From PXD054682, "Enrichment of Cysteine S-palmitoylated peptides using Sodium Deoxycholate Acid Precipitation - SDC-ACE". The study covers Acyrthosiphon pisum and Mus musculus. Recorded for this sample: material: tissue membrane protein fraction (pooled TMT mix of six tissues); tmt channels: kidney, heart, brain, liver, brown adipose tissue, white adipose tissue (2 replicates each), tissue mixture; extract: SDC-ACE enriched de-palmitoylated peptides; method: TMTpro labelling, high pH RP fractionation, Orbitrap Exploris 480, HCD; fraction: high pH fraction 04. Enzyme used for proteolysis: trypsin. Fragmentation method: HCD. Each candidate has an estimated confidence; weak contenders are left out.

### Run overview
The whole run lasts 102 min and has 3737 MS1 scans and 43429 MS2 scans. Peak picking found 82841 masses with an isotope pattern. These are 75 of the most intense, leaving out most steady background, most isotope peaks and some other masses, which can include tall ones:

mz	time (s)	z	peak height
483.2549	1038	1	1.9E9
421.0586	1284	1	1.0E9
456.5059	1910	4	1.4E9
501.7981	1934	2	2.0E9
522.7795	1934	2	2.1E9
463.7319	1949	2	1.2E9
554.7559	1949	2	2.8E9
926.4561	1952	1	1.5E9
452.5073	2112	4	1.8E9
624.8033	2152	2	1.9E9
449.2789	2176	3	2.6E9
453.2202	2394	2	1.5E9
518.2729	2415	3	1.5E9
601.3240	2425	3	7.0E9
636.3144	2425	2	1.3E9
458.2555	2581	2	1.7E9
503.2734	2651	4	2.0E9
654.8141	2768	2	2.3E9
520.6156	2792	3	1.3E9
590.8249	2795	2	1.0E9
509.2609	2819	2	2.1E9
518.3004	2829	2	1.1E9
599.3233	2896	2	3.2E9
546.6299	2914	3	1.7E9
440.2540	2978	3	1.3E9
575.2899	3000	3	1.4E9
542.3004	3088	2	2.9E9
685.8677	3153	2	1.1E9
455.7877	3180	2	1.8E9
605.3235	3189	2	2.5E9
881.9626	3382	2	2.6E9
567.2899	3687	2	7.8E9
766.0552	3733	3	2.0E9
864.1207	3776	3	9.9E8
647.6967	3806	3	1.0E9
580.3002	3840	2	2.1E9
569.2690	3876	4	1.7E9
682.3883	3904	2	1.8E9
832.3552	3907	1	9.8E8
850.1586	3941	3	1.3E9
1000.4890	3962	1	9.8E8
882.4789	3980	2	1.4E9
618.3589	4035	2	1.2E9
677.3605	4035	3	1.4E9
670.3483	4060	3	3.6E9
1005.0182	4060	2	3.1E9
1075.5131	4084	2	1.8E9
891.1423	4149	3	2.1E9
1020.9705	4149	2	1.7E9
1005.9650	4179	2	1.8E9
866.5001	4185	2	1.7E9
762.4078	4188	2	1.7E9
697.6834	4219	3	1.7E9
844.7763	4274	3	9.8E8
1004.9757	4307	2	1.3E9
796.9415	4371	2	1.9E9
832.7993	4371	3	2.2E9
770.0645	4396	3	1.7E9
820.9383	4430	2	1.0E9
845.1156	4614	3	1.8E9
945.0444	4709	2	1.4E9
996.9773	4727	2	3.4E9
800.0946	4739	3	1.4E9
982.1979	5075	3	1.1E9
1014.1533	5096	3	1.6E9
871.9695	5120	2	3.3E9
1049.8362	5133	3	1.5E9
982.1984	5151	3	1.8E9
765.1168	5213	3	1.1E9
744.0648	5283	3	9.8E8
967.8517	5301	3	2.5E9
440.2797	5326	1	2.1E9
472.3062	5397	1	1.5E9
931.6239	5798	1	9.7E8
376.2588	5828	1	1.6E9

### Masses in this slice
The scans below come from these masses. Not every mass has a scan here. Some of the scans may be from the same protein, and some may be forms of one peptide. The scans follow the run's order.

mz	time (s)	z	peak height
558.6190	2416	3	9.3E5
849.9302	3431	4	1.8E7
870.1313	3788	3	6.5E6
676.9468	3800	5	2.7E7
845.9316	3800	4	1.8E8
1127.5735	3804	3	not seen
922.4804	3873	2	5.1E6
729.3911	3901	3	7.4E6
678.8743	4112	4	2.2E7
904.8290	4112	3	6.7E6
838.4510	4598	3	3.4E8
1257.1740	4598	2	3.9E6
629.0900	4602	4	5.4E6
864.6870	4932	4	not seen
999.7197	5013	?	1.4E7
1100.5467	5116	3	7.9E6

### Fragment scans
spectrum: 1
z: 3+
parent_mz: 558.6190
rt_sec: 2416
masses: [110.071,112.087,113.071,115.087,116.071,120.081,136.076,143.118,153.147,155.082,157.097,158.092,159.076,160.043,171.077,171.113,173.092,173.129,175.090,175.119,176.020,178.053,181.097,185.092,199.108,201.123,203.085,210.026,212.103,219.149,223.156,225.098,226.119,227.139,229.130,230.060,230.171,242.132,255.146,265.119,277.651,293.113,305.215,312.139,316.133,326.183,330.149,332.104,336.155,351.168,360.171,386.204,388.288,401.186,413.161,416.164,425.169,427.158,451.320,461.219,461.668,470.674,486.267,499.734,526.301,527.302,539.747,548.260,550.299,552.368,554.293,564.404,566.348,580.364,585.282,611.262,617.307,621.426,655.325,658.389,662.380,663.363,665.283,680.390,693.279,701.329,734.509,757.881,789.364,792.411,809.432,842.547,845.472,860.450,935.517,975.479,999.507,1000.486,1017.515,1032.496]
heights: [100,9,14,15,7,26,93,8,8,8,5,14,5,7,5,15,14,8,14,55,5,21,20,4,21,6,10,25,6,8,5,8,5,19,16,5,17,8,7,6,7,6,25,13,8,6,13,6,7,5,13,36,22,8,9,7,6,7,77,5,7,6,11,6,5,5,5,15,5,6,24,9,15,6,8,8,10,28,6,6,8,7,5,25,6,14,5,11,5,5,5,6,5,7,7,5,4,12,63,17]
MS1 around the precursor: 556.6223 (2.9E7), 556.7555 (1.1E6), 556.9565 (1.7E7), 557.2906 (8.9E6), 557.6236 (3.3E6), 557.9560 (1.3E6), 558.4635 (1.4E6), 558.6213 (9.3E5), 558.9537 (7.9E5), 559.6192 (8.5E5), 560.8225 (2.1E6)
Best candidate: MAEHSHC[Carbamidomethyl]SLGIK[TMTpro] - very likely
From: Acyl-coenzyme A synthetase ACSM2, mitochondrial (Acsm2, Q8K0L3)
Ion assignments:
imm H: 110.071
a2: 175.090
b2: 203.085
cleaved tag: 305.215
b7++: 427.158
y1: 451.320
b8-H2O++: 461.668
b8++: 470.674
y2: 564.404
y3: 621.426
a6: 665.283
b6: 693.279
y4: 734.509

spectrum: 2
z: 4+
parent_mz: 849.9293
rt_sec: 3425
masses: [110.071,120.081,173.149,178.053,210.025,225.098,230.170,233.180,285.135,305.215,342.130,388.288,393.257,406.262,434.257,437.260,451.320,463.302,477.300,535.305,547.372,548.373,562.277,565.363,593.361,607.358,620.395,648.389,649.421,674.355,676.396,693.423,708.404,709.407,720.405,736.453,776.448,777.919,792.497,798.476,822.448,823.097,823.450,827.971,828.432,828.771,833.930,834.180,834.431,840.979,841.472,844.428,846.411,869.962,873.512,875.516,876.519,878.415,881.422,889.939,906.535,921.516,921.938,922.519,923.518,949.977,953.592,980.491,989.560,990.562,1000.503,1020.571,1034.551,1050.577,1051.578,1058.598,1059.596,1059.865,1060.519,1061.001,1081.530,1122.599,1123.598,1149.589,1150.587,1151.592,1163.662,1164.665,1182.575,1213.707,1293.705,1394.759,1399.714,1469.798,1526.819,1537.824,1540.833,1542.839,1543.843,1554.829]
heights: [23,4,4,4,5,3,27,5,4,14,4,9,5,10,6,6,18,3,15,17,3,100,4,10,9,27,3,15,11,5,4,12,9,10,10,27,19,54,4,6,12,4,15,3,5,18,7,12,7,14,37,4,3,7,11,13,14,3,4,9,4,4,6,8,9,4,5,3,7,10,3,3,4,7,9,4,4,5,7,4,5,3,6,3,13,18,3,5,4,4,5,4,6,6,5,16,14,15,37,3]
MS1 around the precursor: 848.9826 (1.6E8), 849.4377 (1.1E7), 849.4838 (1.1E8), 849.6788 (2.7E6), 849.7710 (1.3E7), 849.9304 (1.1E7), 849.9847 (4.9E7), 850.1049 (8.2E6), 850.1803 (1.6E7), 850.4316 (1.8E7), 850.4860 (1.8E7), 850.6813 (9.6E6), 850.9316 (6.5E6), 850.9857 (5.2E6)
Best candidate: [TMTpro]-ESK[TMTpro]PYPEDPSC[Carbamidomethyl]TM[Oxidation]TEFHSTPK[TMTpro] - near certain
From: Aminopeptidase N (Anpep, P97449)
Ion assignments:
imm H: 110.071
imm F: 120.081
cleaved tag: 305.215
internal PED: 342.130
a1: 406.262
b1: 434.257
y5++: 437.260
y1: 451.320
b3++: 477.300
y2: 548.373
b5++: 607.358
y3: 649.421
internal K[TMTpro]PY: 693.423
b7++: 720.405
y4: 736.453
b8++: 777.919
precursor-CH4SO++++: 833.930
precursor-CH4SO++++ isotope: 834.180
precursor-CH4SO++++ 2nd isotope: 834.431
b10++: 869.962
y5: 873.512
y13-CH4SO++: 889.939
y13++: 921.938
b11++: 949.977
b3: 953.592
b12++: 1000.503
y6: 1020.571
b5: 1213.707
b8: 1554.829
Probable co-eluting peptide: [TMTpro]-TEIQVNC[Carbamidomethyl]PK[TMTpro] (2+), giving b2 535.305, b3 648.389, y3 708.404, b4 776.448, y4 822.448, b5 875.516, y5 921.516, b6 989.560, b7 1149.589

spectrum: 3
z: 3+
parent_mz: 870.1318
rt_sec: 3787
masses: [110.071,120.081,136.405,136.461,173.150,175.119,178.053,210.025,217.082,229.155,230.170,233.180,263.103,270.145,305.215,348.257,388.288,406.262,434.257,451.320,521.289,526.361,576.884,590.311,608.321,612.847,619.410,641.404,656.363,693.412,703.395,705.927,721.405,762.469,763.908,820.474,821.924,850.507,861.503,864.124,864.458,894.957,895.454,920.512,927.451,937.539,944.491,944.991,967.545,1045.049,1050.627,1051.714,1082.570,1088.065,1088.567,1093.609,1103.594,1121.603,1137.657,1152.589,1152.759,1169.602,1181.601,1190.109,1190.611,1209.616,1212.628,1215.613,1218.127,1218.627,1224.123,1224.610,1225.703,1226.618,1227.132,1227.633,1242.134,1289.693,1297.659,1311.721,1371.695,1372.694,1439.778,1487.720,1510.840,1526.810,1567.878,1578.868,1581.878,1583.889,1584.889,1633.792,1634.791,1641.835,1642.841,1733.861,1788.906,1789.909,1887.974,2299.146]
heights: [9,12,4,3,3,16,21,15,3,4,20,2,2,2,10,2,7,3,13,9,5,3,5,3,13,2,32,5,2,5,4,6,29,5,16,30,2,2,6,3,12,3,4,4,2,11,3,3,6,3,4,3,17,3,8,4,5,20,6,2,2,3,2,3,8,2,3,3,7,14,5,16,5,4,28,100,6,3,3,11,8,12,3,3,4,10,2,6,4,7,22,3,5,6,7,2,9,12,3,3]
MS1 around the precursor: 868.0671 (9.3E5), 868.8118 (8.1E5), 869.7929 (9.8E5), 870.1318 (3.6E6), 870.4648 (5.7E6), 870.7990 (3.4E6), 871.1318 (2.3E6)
Best candidate: [TMTpro]-ESSLVFDSQSSSISNK[TMTpro]ER - near certain
From: Aminopeptidase N (Anpep, P97449)
Ion assignments:
imm F: 120.081
y1: 175.119
cleaved tag: 305.215
a1: 406.262
b1: 434.257
b2: 521.289
b3-H2O: 590.311
b3: 608.321
y8++: 612.847
y9++: 656.363
a4: 693.412
b4-H2O: 703.395
b4: 721.405
y11++: 763.908
b5: 820.474
y4: 850.507
precursor-H2O+++: 864.124
precursor-NH3+++: 864.458
y13++: 894.957
y13++ isotope: 895.454
y5-NH3: 920.512
y5: 937.539
y14++: 944.491
y14++ isotope: 944.991
b6: 967.545
y6: 1050.627
b7: 1082.570
y17++: 1088.065
y17++ isotope: 1088.567
y7: 1137.657
b8: 1169.602
b9: 1297.659
y9: 1311.721
y10: 1439.778
y11: 1526.810
y12: 1641.835
y12 isotope: 1642.841
y13: 1788.906
y13 isotope: 1789.909
y14: 1887.974

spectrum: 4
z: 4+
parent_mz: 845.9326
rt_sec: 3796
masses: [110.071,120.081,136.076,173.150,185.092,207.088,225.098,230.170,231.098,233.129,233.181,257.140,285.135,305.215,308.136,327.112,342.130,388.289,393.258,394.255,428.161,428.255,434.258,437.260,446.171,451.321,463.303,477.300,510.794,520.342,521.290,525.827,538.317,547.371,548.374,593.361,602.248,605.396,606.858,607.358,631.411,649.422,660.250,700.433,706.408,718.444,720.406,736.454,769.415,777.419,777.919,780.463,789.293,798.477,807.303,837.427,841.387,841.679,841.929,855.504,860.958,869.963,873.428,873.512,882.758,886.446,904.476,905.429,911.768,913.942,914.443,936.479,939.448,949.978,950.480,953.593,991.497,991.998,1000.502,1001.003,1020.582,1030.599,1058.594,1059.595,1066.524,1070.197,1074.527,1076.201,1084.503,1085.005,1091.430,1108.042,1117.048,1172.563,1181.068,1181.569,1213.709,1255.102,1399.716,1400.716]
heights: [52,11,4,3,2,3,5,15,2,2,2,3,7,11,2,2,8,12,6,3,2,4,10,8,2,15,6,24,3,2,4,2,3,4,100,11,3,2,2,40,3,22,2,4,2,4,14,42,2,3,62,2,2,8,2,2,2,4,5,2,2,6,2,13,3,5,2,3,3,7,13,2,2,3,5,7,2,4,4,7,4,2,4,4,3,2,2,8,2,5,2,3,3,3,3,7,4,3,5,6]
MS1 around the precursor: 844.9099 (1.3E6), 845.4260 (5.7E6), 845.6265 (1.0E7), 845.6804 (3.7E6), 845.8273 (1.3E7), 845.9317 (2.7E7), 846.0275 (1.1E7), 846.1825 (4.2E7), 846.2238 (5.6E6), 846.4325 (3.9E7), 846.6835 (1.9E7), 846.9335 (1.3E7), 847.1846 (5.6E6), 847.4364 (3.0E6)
Against scan 2, the neutral mass is about 15.99 Da lighter. Recurring here: scan 2's b12++, y1, y2, y3, y4, y5, y5++ and y6. Shifted by that mass, divided by the ion's charge: that scan's y13++ to 913.942.
Best candidate: [TMTpro]-ESK[TMTpro]PYPEDPSC[Carbamidomethyl]TMTEFHSTPK[TMTpro] - near certain
From: Aminopeptidase N (Anpep, P97449)
Ion assignments:
imm H: 110.071
imm F: 120.081
imm Y: 136.076
internal PS: 185.092
internal HS-H2O: 207.088
internal HS: 225.098
internal TE: 231.098
internal FH-CO: 257.140
internal FH: 285.135
cleaved tag: 305.215
internal PED: 342.130
y5-H2O++: 428.255
b1: 434.258
y5++: 437.260
internal PSC[Carbamidomethyl]T: 446.171
y1: 451.321
b3++: 477.300
y6++: 510.794
internal SK[TMTpro]: 520.342
b2: 521.290
b4++: 525.827
y2: 548.374
internal PYPED: 602.248
b5++: 607.358
y3-H2O: 631.411
y3: 649.422
y4-H2O: 718.444
b7++: 720.406
y4: 736.454
b8++: 777.919
internal SK[TMTpro]PY: 780.463
precursor-NH3++++: 841.679
precursor-NH3++++ isotope: 841.929
y5-H2O: 855.504
b10-H2O++: 860.958
b10++: 869.963
y5: 873.512
y13-NH3++: 905.429
y13++: 913.942
y13++ isotope: 914.443
b11++: 949.978
b11++ isotope: 950.480
b3: 953.593
b12-H2O++: 991.497
b12-H2O++ isotope: 991.998
b12++: 1000.502
b12++ isotope: 1001.003
y6: 1020.582
y16++: 1084.503
y16++ isotope: 1085.005
b14-NH3++: 1108.042
b15-NH3++: 1172.563
b15++: 1181.068
b15++ isotope: 1181.569
b5: 1213.709

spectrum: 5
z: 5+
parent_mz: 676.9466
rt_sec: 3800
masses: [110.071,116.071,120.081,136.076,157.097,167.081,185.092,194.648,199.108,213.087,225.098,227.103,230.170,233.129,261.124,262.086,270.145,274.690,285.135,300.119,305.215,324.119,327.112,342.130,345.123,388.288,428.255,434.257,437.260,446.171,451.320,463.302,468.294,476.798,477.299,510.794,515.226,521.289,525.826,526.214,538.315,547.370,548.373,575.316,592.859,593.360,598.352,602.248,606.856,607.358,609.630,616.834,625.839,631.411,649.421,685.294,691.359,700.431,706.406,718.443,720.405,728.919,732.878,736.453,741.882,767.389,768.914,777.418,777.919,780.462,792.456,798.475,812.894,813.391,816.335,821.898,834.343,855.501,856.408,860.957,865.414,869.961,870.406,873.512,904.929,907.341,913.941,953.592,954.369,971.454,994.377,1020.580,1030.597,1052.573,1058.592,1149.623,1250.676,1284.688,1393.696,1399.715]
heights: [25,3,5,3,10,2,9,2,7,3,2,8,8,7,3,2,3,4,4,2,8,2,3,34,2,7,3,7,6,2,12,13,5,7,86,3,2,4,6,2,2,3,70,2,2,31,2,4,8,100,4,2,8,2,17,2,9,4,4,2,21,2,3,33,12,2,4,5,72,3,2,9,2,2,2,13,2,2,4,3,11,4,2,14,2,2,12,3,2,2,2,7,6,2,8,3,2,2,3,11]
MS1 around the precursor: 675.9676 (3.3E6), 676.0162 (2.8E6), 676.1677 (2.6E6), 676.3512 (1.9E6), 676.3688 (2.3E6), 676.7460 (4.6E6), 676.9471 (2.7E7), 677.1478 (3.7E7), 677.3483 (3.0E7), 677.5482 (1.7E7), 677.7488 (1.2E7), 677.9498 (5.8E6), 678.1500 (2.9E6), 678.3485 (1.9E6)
The same neutral mass as scan 4, in a different charge state and at about the same time. The peaks in common include that scan's y2, y3, y4, y5, y5++, y6, y6++ and y13++.
Best candidate: [TMTpro]-ESK[TMTpro]PYPEDPSC[Carbamidomethyl]TMTEFHSTPK[TMTpro] - near certain
From: Aminopeptidase N (Anpep, P97449)
Ion assignments:
imm H: 110.071
imm F: 120.081
imm Y: 136.076
internal PS-CO: 157.097
internal PS-H2O: 167.081
internal PS: 185.092
internal TP: 199.108
internal DP: 213.087
internal HS: 225.098
internal PE: 227.103
internal PY-CO: 233.129
internal PY: 261.124
internal C[Carbamidomethyl]T: 262.086
y2++: 274.690
internal FH: 285.135
internal DPS: 300.119
cleaved tag: 305.215
internal PED-H2O: 324.119
internal PSC[Carbamidomethyl]-H2O: 327.112
internal PED: 342.130
internal PSC[Carbamidomethyl]: 345.123
y5-H2O++: 428.255
b1: 434.257
y5++: 437.260
internal PSC[Carbamidomethyl]T: 446.171
y1: 451.320
b3-H2O++: 468.294
b3++: 477.299
y6++: 510.794
internal TEFH: 515.226
b2: 521.289
b4++: 525.826
internal PEDPS: 526.214
y2: 548.373
y7++: 575.316
b5-H2O++: 598.352
internal PYPED: 602.248
b5++: 607.358
y13+++: 609.630
y8-H2O++: 616.834
y8++: 625.839
y3-H2O: 631.411
y3: 649.421
y9++: 691.359
y4-H2O: 718.443
b7++: 720.405
y10-H2O++: 732.878
y4: 736.453
y10++: 741.882
b8-H2O++: 768.914
b8++: 777.919
internal SK[TMTpro]PY: 780.462
y11-H2O++: 812.894
y11-NH3++: 813.391
y11++: 821.898
y5-H2O: 855.501
y12-H2O++: 856.408
b10-H2O++: 860.957
y12++: 865.414
b10++: 869.961
y5: 873.512
y13-H2O++: 904.929
y13++: 913.941
b3: 953.592
y14++: 971.454
y6: 1020.580
y7: 1149.623
y8: 1250.676

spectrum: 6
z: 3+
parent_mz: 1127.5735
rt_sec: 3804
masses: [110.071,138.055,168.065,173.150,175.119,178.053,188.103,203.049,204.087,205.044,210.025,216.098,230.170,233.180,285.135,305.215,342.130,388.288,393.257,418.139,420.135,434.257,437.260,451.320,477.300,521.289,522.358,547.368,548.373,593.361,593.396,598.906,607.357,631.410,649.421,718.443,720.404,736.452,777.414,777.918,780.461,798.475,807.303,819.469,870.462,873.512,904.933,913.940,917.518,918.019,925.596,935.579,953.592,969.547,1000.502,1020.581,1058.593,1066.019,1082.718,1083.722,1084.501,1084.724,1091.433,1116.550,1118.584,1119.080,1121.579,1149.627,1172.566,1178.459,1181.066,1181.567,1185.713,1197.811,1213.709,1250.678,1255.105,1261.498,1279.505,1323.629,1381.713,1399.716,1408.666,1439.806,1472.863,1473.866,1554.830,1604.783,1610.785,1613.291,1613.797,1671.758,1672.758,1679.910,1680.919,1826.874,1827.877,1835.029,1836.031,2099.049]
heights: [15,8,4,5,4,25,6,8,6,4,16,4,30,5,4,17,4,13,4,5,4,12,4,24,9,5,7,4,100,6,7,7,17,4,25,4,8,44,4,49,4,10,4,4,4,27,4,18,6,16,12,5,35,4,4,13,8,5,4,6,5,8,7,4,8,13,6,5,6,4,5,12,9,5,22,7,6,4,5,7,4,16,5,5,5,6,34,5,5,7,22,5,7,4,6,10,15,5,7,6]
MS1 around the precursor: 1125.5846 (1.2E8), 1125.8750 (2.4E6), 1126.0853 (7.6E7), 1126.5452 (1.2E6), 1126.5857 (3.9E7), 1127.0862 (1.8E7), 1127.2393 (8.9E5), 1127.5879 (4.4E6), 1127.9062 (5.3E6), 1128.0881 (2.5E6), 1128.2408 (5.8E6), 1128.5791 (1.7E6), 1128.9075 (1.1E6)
Same neutral mass as scan 5, in a different charge state and at about the same time. The peaks in common include that scan's y3, y4, y5, y5++, y6, y7, y8 and y13++.
Best candidate: [TMTpro]-ESK[TMTpro]PYPEDPSC[Carbamidomethyl]TMTEFHSTPK[TMTpro] - near certain
From: Aminopeptidase N (Anpep, P97449)
Ion assignments:
imm H: 110.071
internal FH: 285.135
cleaved tag: 305.215
internal PED: 342.130
b1: 434.257
y5++: 437.260
y1: 451.320
b3++: 477.300
b2: 521.289
y2: 548.373
b5++: 607.357
y3-H2O: 631.410
y3: 649.421
y4-H2O: 718.443
b7++: 720.404
y4: 736.452
b8++: 777.918
internal SK[TMTpro]PY: 780.461
y5: 873.512
y13-H2O++: 904.933
y13++: 913.940
a3: 925.596
b3-H2O: 935.579
b3: 953.592
b12++: 1000.502
y6: 1020.581
b13++: 1066.019
y16++: 1084.501
b14++: 1116.550
y7: 1149.627
b15++: 1181.066
b15++ isotope: 1181.567
a5: 1185.713
b5: 1213.709
y8: 1250.678
y9: 1381.713
b19-NH3++: 1408.666
b7: 1439.806
b8: 1554.830
y13: 1826.874
y13 isotope: 1827.877

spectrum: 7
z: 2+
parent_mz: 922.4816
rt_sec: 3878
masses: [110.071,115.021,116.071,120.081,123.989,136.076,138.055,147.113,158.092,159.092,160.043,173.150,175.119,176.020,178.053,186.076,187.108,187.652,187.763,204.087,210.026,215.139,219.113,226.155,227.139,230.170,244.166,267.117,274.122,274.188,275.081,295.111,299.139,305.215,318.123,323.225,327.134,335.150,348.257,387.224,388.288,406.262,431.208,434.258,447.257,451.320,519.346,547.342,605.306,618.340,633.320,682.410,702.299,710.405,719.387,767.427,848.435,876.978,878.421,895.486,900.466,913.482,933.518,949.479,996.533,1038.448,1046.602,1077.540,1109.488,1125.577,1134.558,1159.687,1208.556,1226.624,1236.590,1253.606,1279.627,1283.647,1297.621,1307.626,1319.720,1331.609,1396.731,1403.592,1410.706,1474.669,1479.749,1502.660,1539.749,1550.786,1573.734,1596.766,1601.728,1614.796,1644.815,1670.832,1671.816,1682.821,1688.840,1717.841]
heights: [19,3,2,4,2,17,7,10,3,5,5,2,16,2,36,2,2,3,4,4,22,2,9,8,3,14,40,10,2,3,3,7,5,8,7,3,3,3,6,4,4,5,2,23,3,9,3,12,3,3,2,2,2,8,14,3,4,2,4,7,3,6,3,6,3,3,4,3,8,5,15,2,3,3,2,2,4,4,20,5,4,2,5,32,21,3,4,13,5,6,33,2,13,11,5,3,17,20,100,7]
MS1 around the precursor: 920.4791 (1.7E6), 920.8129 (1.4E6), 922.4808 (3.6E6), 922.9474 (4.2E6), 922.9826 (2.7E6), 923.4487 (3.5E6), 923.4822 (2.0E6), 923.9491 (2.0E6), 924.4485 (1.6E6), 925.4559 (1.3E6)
Best candidate: [TMTpro]-EIYGQTETGLIC[Carbamidomethyl]R - near certain
From: Acyl-coenzyme A synthetase ACSM2, mitochondrial (Acsm2, Q8K0L3)
Ion assignments:
imm Y: 136.076
y1-NH3: 158.092
y1: 175.119
cleaved tag: 305.215
y2-NH3: 318.123
y2: 335.150
a1: 406.262
y3-NH3: 431.208
b1: 434.258
a2: 519.346
b2: 547.342
y5: 618.340
a3: 682.410
b3: 710.405
y6: 719.387
b4: 767.427
y7: 848.435
b5: 895.486
precursor-H2O++: 913.482
y8: 949.479
b6: 996.533
y9: 1077.540
b7: 1125.577
y10: 1134.558
b8: 1226.624
b9: 1283.647
y11: 1297.621
b10: 1396.731
y12: 1410.706

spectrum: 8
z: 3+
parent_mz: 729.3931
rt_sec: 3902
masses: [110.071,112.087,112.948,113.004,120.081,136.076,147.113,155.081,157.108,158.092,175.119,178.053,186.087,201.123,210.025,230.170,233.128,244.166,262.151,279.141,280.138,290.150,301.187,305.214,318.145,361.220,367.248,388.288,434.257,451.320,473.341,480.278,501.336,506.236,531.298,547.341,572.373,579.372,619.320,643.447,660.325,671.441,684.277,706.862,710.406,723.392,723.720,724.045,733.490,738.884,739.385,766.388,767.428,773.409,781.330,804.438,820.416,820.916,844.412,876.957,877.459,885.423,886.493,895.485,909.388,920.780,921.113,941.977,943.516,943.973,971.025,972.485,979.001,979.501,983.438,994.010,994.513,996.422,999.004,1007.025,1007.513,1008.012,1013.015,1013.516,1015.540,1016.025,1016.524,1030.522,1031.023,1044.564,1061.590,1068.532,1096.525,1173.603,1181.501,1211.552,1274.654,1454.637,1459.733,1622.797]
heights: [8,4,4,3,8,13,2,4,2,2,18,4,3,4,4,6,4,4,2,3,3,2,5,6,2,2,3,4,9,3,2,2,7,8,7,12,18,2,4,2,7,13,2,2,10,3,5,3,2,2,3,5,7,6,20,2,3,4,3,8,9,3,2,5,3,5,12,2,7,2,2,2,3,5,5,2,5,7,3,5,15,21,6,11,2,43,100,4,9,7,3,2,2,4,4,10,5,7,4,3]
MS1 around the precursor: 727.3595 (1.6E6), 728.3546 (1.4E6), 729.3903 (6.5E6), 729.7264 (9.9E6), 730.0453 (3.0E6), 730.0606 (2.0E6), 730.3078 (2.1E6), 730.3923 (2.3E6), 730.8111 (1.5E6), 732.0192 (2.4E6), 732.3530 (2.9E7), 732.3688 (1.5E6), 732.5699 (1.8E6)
Compared with scan 7, this peptide measures about 342.21 Da heavier. The peaks in common include that scan's b1, b2, b3, b4, b5 and y1. Shifted by that mass: scan 7's y6 to 1061.590 (y9 here).
Best candidate: [TMTpro]-EIYGQTETGLIC[Carbamidomethyl]RVSR - near certain
From: Acyl-coenzyme A synthetase ACSM2, mitochondrial (Acsm2, Q8K0L3)
Ion assignments:
imm R-NH3: 112.087
imm Y: 136.076
y1-H2O: 157.108
y1-NH3: 158.092
y1: 175.119
y2: 262.151
cleaved tag: 305.214
y3: 361.220
b1: 434.257
y9++: 531.298
b2: 547.341
y5-NH3: 660.325
b3: 710.406
precursor-H2O+++: 723.392
precursor-NH3+++: 723.720
y13++: 738.884
y13++ isotope: 739.385
b4: 767.428
y6-NH3: 773.409
y14++: 820.416
y14++ isotope: 820.916
y15++: 876.957
y15++ isotope: 877.459
y7-NH3: 886.493
b5: 895.485
y8-NH3: 943.516
b6-NH3: 979.501
y9-NH3: 1044.564
y9: 1061.590
y10-NH3: 1173.603
y11-NH3: 1274.654
y13-NH3: 1459.733
y14-NH3: 1622.797

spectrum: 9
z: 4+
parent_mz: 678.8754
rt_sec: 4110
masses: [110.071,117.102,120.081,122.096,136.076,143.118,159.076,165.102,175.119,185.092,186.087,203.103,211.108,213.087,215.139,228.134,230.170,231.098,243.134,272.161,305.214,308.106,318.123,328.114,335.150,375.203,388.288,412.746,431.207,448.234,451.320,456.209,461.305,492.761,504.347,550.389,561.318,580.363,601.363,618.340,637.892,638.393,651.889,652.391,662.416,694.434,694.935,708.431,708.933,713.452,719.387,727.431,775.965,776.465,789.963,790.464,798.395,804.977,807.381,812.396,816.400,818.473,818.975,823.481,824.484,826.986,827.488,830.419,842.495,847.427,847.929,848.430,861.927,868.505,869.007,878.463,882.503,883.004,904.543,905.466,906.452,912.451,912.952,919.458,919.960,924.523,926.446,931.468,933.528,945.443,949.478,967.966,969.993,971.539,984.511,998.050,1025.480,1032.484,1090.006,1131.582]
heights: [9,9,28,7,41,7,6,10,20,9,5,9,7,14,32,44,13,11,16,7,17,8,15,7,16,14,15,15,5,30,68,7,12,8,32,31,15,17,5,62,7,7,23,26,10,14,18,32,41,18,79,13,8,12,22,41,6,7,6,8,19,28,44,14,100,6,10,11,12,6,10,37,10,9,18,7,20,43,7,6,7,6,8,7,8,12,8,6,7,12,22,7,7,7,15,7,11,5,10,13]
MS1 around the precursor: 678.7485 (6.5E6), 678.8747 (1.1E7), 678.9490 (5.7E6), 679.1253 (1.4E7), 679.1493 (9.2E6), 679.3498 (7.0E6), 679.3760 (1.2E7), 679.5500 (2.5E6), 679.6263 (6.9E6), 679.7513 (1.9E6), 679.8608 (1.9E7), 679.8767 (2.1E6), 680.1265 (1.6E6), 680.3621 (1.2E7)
Compared with scan 7, the neutral mass is about 868.52 Da heavier. Recurring here: that scan's y1, y2, y5, y6, y7 and y8.
Best candidate: AK[TMTpro]TGLEIREIYGQTETGLIC[Carbamidomethyl]R - near certain
From: Acyl-coenzyme A synthetase ACSM2, mitochondrial (Acsm2, Q8K0L3)
Ion assignments:
imm Y: 136.076
y1: 175.119
internal TGL: 272.161
cleaved tag: 305.214
y2-NH3: 318.123
y2: 335.150
y3-NH3: 431.207
y3: 448.234
b2: 504.347
y4: 561.318
y5: 618.340
b9++: 651.889
b9++ isotope: 652.391
b4: 662.416
b10++: 708.431
b10++ isotope: 708.933
y6: 719.387
b11++: 789.963
b11++ isotope: 790.464
b12++: 818.473
b12++ isotope: 818.975
y7-H2O: 830.419
y7: 848.430
b13++: 882.503
b13++ isotope: 883.004
b6: 904.543
y8-H2O: 931.468
y8: 949.478

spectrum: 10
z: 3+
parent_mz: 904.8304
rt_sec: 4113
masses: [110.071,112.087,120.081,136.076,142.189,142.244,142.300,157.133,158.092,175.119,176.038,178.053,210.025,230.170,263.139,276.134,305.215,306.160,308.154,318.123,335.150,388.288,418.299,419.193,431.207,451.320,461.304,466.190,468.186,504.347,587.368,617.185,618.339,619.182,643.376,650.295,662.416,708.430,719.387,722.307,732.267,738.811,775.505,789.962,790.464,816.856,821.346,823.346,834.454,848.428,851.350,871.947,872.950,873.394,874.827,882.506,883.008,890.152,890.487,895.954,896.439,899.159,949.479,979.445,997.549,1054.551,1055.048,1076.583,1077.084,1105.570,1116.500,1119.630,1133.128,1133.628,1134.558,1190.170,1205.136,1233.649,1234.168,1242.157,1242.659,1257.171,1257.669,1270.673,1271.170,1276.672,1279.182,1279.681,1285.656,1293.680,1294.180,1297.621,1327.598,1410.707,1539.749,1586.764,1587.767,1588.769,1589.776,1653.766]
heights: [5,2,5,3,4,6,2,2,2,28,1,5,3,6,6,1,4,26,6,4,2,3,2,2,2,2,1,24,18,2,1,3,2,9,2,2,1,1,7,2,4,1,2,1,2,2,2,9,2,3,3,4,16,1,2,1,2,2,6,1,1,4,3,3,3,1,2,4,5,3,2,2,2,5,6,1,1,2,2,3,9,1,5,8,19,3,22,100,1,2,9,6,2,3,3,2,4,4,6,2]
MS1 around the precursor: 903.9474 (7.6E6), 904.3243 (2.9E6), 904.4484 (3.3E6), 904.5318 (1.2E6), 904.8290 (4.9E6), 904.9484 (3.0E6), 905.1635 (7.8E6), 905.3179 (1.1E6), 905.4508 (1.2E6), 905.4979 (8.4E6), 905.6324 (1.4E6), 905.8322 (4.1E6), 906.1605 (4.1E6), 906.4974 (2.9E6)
The same neutral mass as scan 9, at another charge and at about the same time. Recurring here: scan 9's b11++, b13++, y1, y2, y5, y6, y7 and y8.
Best candidate: AK[TMTpro]TGLEIREIYGQTETGLIC[Carbamidomethyl]R - near certain
From: Acyl-coenzyme A synthetase ACSM2, mitochondrial (Acsm2, Q8K0L3)
Ion assignments:
imm R-NH3: 112.087
imm Y: 136.076
y1-NH3: 158.092
y1: 175.119
cleaved tag: 305.215
y2-NH3: 318.123
y2: 335.150
y3-NH3: 431.207
b2: 504.347
b8++: 587.368
y5: 618.339
b9-NH3++: 643.376
b4: 662.416
b10++: 708.430
y6: 719.387
b5: 775.505
b11++: 789.962
b11++ isotope: 790.464
y7: 848.428
b13++: 882.506
b13++ isotope: 883.008
precursor-NH3+++: 899.159
y8: 949.479
b15++: 997.549
y18++: 1054.551
y18++ isotope: 1055.048
b17++: 1076.583
b17++ isotope: 1077.084
b18++: 1133.128
b18++ isotope: 1133.628
y10: 1134.558
y11: 1297.621
y12: 1410.707
y13: 1539.749

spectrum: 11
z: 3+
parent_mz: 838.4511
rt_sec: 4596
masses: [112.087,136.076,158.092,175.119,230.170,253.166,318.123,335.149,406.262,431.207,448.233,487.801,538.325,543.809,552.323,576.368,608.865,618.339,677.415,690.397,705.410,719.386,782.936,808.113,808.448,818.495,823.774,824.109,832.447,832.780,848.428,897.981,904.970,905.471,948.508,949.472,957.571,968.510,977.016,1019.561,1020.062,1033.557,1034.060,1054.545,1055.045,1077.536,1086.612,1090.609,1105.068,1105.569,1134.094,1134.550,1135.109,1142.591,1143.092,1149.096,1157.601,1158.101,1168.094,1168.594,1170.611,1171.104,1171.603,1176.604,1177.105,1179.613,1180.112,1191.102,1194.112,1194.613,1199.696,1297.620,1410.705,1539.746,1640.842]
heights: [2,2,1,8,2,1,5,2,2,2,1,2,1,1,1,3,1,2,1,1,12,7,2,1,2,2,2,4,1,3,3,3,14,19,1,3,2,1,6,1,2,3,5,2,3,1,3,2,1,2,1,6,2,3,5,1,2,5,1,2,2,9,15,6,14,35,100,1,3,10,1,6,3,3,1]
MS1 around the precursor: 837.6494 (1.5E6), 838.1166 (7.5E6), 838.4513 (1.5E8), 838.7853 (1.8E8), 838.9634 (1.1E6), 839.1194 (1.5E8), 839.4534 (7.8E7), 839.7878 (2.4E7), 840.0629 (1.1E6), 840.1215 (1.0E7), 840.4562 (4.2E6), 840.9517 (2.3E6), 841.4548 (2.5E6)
Against scan 10, the neutral mass is about 199.14 Da lighter. Shared peaks include that scan's y6, y7, y8, y10, y11, y12, y13 and y18++. Moved by the same mass, divided by the ion's charge: that scan's b5 to 576.368 (b3 here), b8++ to 487.801 (b6++ here), b10++ to 608.865 (b8++ here), b11++ to 690.397 (b9++ here), b13++ to 782.936 (b11++ here).
Best candidate: [TMTpro]-TGLEIREIYGQTETGLIC[Carbamidomethyl]R - near certain
From: Acyl-coenzyme A synthetase ACSM2, mitochondrial (Acsm2, Q8K0L3)
Ion assignments:
imm R-NH3: 112.087
imm Y: 136.076
y1-NH3: 158.092
y1: 175.119
y2-NH3: 318.123
y2: 335.149
b1: 406.262
y3-NH3: 431.207
y3: 448.233
b6++: 487.801
b7-NH3++: 543.809
b7++: 552.323
b3: 576.368
b8++: 608.865
y5: 618.339
a4: 677.415
b9++: 690.397
b4: 705.410
y6: 719.386
b11++: 782.936
b5: 818.495
precursor-H2O+++: 832.447
precursor-NH3+++: 832.780
y7: 848.428
b13++: 897.981
y15++: 904.970
y15++ isotope: 905.471
b14++: 948.508
y8: 949.472
b6-NH3: 957.571
b15-NH3++: 968.510
b15++: 977.016
b16++: 1033.557
b16++ isotope: 1034.060
y18++: 1054.545
y18++ isotope: 1055.045
y9: 1077.536
b7-NH3: 1086.612
y10: 1134.550
b8-NH3: 1199.696
y11: 1297.620
y12: 1410.705
y13: 1539.746

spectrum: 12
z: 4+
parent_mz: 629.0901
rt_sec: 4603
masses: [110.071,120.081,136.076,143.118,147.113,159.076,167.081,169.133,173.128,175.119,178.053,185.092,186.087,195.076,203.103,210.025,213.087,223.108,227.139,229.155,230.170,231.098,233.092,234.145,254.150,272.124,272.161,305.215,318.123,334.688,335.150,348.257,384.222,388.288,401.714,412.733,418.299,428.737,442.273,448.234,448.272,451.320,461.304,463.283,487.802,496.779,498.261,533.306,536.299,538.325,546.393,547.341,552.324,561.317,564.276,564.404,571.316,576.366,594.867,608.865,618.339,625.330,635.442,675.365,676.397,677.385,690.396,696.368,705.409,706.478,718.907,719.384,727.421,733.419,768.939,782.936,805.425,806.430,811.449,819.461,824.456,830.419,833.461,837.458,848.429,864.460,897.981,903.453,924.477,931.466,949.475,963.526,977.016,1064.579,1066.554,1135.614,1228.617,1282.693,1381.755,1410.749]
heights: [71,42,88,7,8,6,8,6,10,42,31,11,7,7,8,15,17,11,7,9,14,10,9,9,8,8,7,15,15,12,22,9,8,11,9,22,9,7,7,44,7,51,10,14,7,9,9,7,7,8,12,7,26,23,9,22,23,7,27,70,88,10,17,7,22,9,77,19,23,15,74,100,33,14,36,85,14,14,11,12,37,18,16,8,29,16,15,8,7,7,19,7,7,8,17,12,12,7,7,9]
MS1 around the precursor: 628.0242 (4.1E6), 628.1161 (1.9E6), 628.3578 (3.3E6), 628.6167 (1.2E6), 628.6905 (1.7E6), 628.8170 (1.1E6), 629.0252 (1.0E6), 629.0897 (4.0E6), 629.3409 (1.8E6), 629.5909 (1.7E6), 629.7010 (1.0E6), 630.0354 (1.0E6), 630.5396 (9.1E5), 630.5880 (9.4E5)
The same neutral mass as scan 11, at another charge and at about the same time. Recurring here: that scan's b15++, y1, y2, y3, y5, y6, y7 and y8.
Best candidate: [TMTpro]-TGLEIREIYGQTETGLIC[Carbamidomethyl]R - near certain
From: Acyl-coenzyme A synthetase ACSM2, mitochondrial (Acsm2, Q8K0L3)
Ion assignments:
imm Y: 136.076
internal TG: 159.076
y1: 175.119
internal GQ: 186.087
internal TE-CO: 203.103
internal TE-H2O: 213.087
internal TE: 231.098
internal TGL-H2O: 254.150
internal TGL: 272.161
cleaved tag: 305.215
y2-NH3: 318.123
y2: 335.150
y3: 448.234
b2: 463.283
b6++: 487.802
b7++: 552.324
y4: 561.317
b3: 576.366
b8++: 608.865
y5: 618.339
b9++: 690.396
b4: 705.409
b10++: 718.907
y6: 719.384
b11++: 782.936
b12-H2O++: 824.456
y7-H2O: 830.419
b12++: 833.461
y7: 848.429
b13++: 897.981
y8-H2O: 931.466
y8: 949.475
b15++: 977.016

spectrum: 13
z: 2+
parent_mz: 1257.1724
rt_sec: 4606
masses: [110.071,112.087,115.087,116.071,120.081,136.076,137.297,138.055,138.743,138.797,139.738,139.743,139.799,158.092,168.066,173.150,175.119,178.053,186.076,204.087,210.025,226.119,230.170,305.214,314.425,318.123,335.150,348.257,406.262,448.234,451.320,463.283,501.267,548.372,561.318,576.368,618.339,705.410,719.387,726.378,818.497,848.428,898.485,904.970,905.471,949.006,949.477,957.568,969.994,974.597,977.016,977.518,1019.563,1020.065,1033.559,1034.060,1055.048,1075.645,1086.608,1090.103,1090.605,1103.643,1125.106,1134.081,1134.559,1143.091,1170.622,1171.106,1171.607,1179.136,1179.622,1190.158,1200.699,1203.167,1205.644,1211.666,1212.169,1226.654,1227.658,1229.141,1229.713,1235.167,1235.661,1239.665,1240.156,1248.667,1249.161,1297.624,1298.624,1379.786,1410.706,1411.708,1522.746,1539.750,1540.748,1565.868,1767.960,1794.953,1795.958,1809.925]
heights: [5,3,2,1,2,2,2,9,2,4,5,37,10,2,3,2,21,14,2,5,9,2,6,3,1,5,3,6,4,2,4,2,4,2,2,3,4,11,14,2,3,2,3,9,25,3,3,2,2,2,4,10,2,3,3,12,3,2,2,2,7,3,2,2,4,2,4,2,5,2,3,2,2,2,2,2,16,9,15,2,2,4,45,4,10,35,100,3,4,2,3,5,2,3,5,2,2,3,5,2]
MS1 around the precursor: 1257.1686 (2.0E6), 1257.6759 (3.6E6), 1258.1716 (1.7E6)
The same neutral mass as scan 12, in a different charge state and at about the same time. The peaks in common include scan 12's y1, y2, y3, y4, y5, y6, y7 and y8.
Best candidate: [TMTpro]-TGLEIREIYGQTETGLIC[Carbamidomethyl]R - near certain
From: Acyl-coenzyme A synthetase ACSM2, mitochondrial (Acsm2, Q8K0L3)
Ion assignments:
imm R-NH3: 112.087
imm Y: 136.076
y1-NH3: 158.092
y1: 175.119
cleaved tag: 305.214
y2-NH3: 318.123
y2: 335.150
b1: 406.262
y3: 448.234
b2: 463.283
a3: 548.372
y4: 561.318
b3: 576.368
y5: 618.339
b4: 705.410
y6: 719.387
b5: 818.497
y7: 848.428
y15++: 904.970
y8: 949.477
b6-NH3: 957.568
b6: 974.597
b15++: 977.016
b16++: 1033.559
a7: 1075.645
b7-NH3: 1086.608
b17++: 1090.103
b7: 1103.643
y10: 1134.559
precursor-NH3++: 1248.667
precursor-NH3++ isotope: 1249.161
y11: 1297.624
y11 isotope: 1298.624
b9: 1379.786
y12: 1410.706
y12 isotope: 1411.708
y13: 1539.750
b13: 1794.953
b13 isotope: 1795.958

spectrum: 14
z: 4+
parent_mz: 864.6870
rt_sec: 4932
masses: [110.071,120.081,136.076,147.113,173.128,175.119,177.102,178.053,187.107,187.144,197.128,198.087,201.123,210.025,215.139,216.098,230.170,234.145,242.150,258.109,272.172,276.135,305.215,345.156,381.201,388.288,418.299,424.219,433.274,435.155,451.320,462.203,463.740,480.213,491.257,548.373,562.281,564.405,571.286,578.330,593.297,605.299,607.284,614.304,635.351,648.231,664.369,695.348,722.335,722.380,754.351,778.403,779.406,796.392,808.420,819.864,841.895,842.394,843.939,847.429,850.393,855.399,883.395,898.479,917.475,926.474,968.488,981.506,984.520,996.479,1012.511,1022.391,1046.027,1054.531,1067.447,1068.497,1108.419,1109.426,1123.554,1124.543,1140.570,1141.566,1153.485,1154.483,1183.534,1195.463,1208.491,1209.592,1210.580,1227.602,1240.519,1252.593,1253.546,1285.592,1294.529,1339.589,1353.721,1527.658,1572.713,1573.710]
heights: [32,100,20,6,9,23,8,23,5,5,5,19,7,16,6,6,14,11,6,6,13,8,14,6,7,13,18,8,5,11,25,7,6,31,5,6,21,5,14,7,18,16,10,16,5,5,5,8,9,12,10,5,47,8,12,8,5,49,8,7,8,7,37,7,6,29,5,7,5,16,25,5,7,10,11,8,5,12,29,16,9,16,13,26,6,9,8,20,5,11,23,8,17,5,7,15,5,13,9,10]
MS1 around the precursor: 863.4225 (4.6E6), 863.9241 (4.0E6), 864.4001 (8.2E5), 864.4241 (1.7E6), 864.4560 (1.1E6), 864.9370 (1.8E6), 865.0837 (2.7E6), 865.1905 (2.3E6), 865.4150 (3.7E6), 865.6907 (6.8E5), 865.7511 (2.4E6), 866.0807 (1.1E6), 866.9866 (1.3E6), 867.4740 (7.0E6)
Best candidate: RFSSEFELQQLEQFK[TMTpro]ADNSATGFGTGTR - near certain
From: Aminopeptidase N (Anpep, P97449)
Ion assignments:
imm F: 120.081
y1: 175.119
internal GTG-H2O: 198.087
internal GTG: 216.098
cleaved tag: 305.215
y5: 491.257
b5: 607.284
y7: 695.348
b6: 754.351
y8: 796.392
y14++: 843.939
a7: 855.399
b7: 883.395
y15++: 917.475
a8: 968.488
y16++: 981.506
b8: 996.479
y17++: 1046.027
b9: 1124.543
y12: 1183.534
b10: 1252.593

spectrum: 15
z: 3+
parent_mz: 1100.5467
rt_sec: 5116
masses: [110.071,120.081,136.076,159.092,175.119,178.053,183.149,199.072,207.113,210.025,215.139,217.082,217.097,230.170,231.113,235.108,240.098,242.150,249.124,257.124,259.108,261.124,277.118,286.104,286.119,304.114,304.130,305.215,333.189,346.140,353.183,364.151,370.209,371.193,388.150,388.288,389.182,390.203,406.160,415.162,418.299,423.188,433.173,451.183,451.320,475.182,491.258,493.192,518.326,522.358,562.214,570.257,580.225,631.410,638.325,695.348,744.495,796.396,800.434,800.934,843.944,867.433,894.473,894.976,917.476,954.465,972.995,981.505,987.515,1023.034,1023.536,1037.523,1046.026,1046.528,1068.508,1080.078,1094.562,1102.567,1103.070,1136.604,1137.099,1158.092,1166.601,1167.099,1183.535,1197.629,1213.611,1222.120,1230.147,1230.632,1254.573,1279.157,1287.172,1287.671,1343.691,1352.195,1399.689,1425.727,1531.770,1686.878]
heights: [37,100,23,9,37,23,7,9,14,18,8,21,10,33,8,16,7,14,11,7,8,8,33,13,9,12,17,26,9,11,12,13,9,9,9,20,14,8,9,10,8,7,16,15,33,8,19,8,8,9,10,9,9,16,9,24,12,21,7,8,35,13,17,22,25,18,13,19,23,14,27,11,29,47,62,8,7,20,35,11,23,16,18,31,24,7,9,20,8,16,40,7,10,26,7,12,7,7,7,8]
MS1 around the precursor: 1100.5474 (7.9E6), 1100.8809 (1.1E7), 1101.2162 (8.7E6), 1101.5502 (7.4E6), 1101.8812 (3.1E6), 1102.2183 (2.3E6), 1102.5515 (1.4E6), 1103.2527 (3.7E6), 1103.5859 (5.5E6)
Against scan 14, the neutral mass is about 156.10 Da lighter. The peaks in common include that scan's y5, y7, y8, y12, y14++, y15++, y16++ and y17++. Moved by the same mass: scan 14's b5 to 451.183 (b4 here).
Best candidate: FSSEFELQQLEQFK[TMTpro]ADNSATGFGTGTR - near certain
From: Aminopeptidase N (Anpep, P97449)
Ion assignments:
imm F: 120.081
y1: 175.119
internal SE-H2O: 199.072
a2: 207.113
internal SE: 217.082
b2-H2O: 217.097
b2: 235.108
internal LQ: 242.150
internal EF-CO: 249.124
internal QQ: 257.124
internal EF-H2O: 259.108
internal EF: 277.118
internal SSE-H2O: 286.104
internal SSE: 304.114
b3-H2O: 304.130
cleaved tag: 305.215
y3: 333.189
internal SEF-H2O: 346.140
internal ELQ-H2O: 353.183
internal SEF: 364.151
internal LQQ: 370.209
internal ELQ: 371.193
internal EFE-H2O: 388.150
internal FEL: 390.203
internal EFE: 406.160
a4: 423.188
b4-H2O: 433.173
b4: 451.183
y5: 491.258
internal SEFE: 493.192
y6: 638.325
y7: 695.348
y8: 796.396
y14++: 843.944
y9: 867.433
y15++: 917.476
y10: 954.465
y16-NH3++: 972.995
y16++: 981.505
b14++: 1023.536
y17-NH3++: 1037.523
y17++: 1046.026
y17++ isotope: 1046.528
y11: 1068.508
y18++: 1102.567
y18++ isotope: 1103.070
y19-NH3++: 1158.092
y19++: 1166.601
y19++ isotope: 1167.099
y12: 1183.535
y20-NH3++: 1222.120
y20++: 1230.632
y13: 1254.573
y21++: 1287.172
y21++ isotope: 1287.671
y14: 1686.878

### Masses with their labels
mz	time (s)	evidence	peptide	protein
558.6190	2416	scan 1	MAEHSHC[Carbamidomethyl]SLGIK[TMTpro]	Acsm2
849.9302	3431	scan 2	[TMTpro]-ESK[TMTpro]PYPEDPSC[Carbamidomethyl]TM[Oxidation]TEFHSTPK[TMTpro]	Anpep
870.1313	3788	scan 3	[TMTpro]-ESSLVFDSQSSSISNK[TMTpro]ER	Anpep
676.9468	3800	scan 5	[TMTpro]-ESK[TMTpro]PYPEDPSC[Carbamidomethyl]TMTEFHSTPK[TMTpro]	Anpep
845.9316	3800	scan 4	[TMTpro]-ESK[TMTpro]PYPEDPSC[Carbamidomethyl]TMTEFHSTPK[TMTpro]	Anpep
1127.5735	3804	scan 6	[TMTpro]-ESK[TMTpro]PYPEDPSC[Carbamidomethyl]TMTEFHSTPK[TMTpro]	Anpep
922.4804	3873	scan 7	[TMTpro]-EIYGQTETGLIC[Carbamidomethyl]R	Acsm2
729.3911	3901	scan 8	[TMTpro]-EIYGQTETGLIC[Carbamidomethyl]RVSR	Acsm2
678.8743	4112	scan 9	AK[TMTpro]TGLEIREIYGQTETGLIC[Carbamidomethyl]R	Acsm2
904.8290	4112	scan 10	AK[TMTpro]TGLEIREIYGQTETGLIC[Carbamidomethyl]R	Acsm2
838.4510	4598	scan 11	[TMTpro]-TGLEIREIYGQTETGLIC[Carbamidomethyl]R	Acsm2
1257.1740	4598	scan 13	[TMTpro]-TGLEIREIYGQTETGLIC[Carbamidomethyl]R	Acsm2
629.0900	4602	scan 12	[TMTpro]-TGLEIREIYGQTETGLIC[Carbamidomethyl]R	Acsm2
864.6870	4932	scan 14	RFSSEFELQQLEQFK[TMTpro]ADNSATGFGTGTR	Anpep
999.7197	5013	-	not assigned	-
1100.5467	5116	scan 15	FSSEFELQQLEQFK[TMTpro]ADNSATGFGTGTR	Anpep

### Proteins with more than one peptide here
- Scans 1, 7, 8, 9, 10, 11, 12 and 13: 5 peptides of Acyl-coenzyme A synthetase ACSM2, mitochondrial (Acsm2, Q8K0L3). These scans cover residues 230-241 and 352-375 of its 575 residues.
- Scans 2, 3, 4, 5, 6, 14 and 15: 4 peptides of Aminopeptidase N (Anpep, P97449). These scans cover residues 253-273, 363-380 and 907-934 of its 966 residues.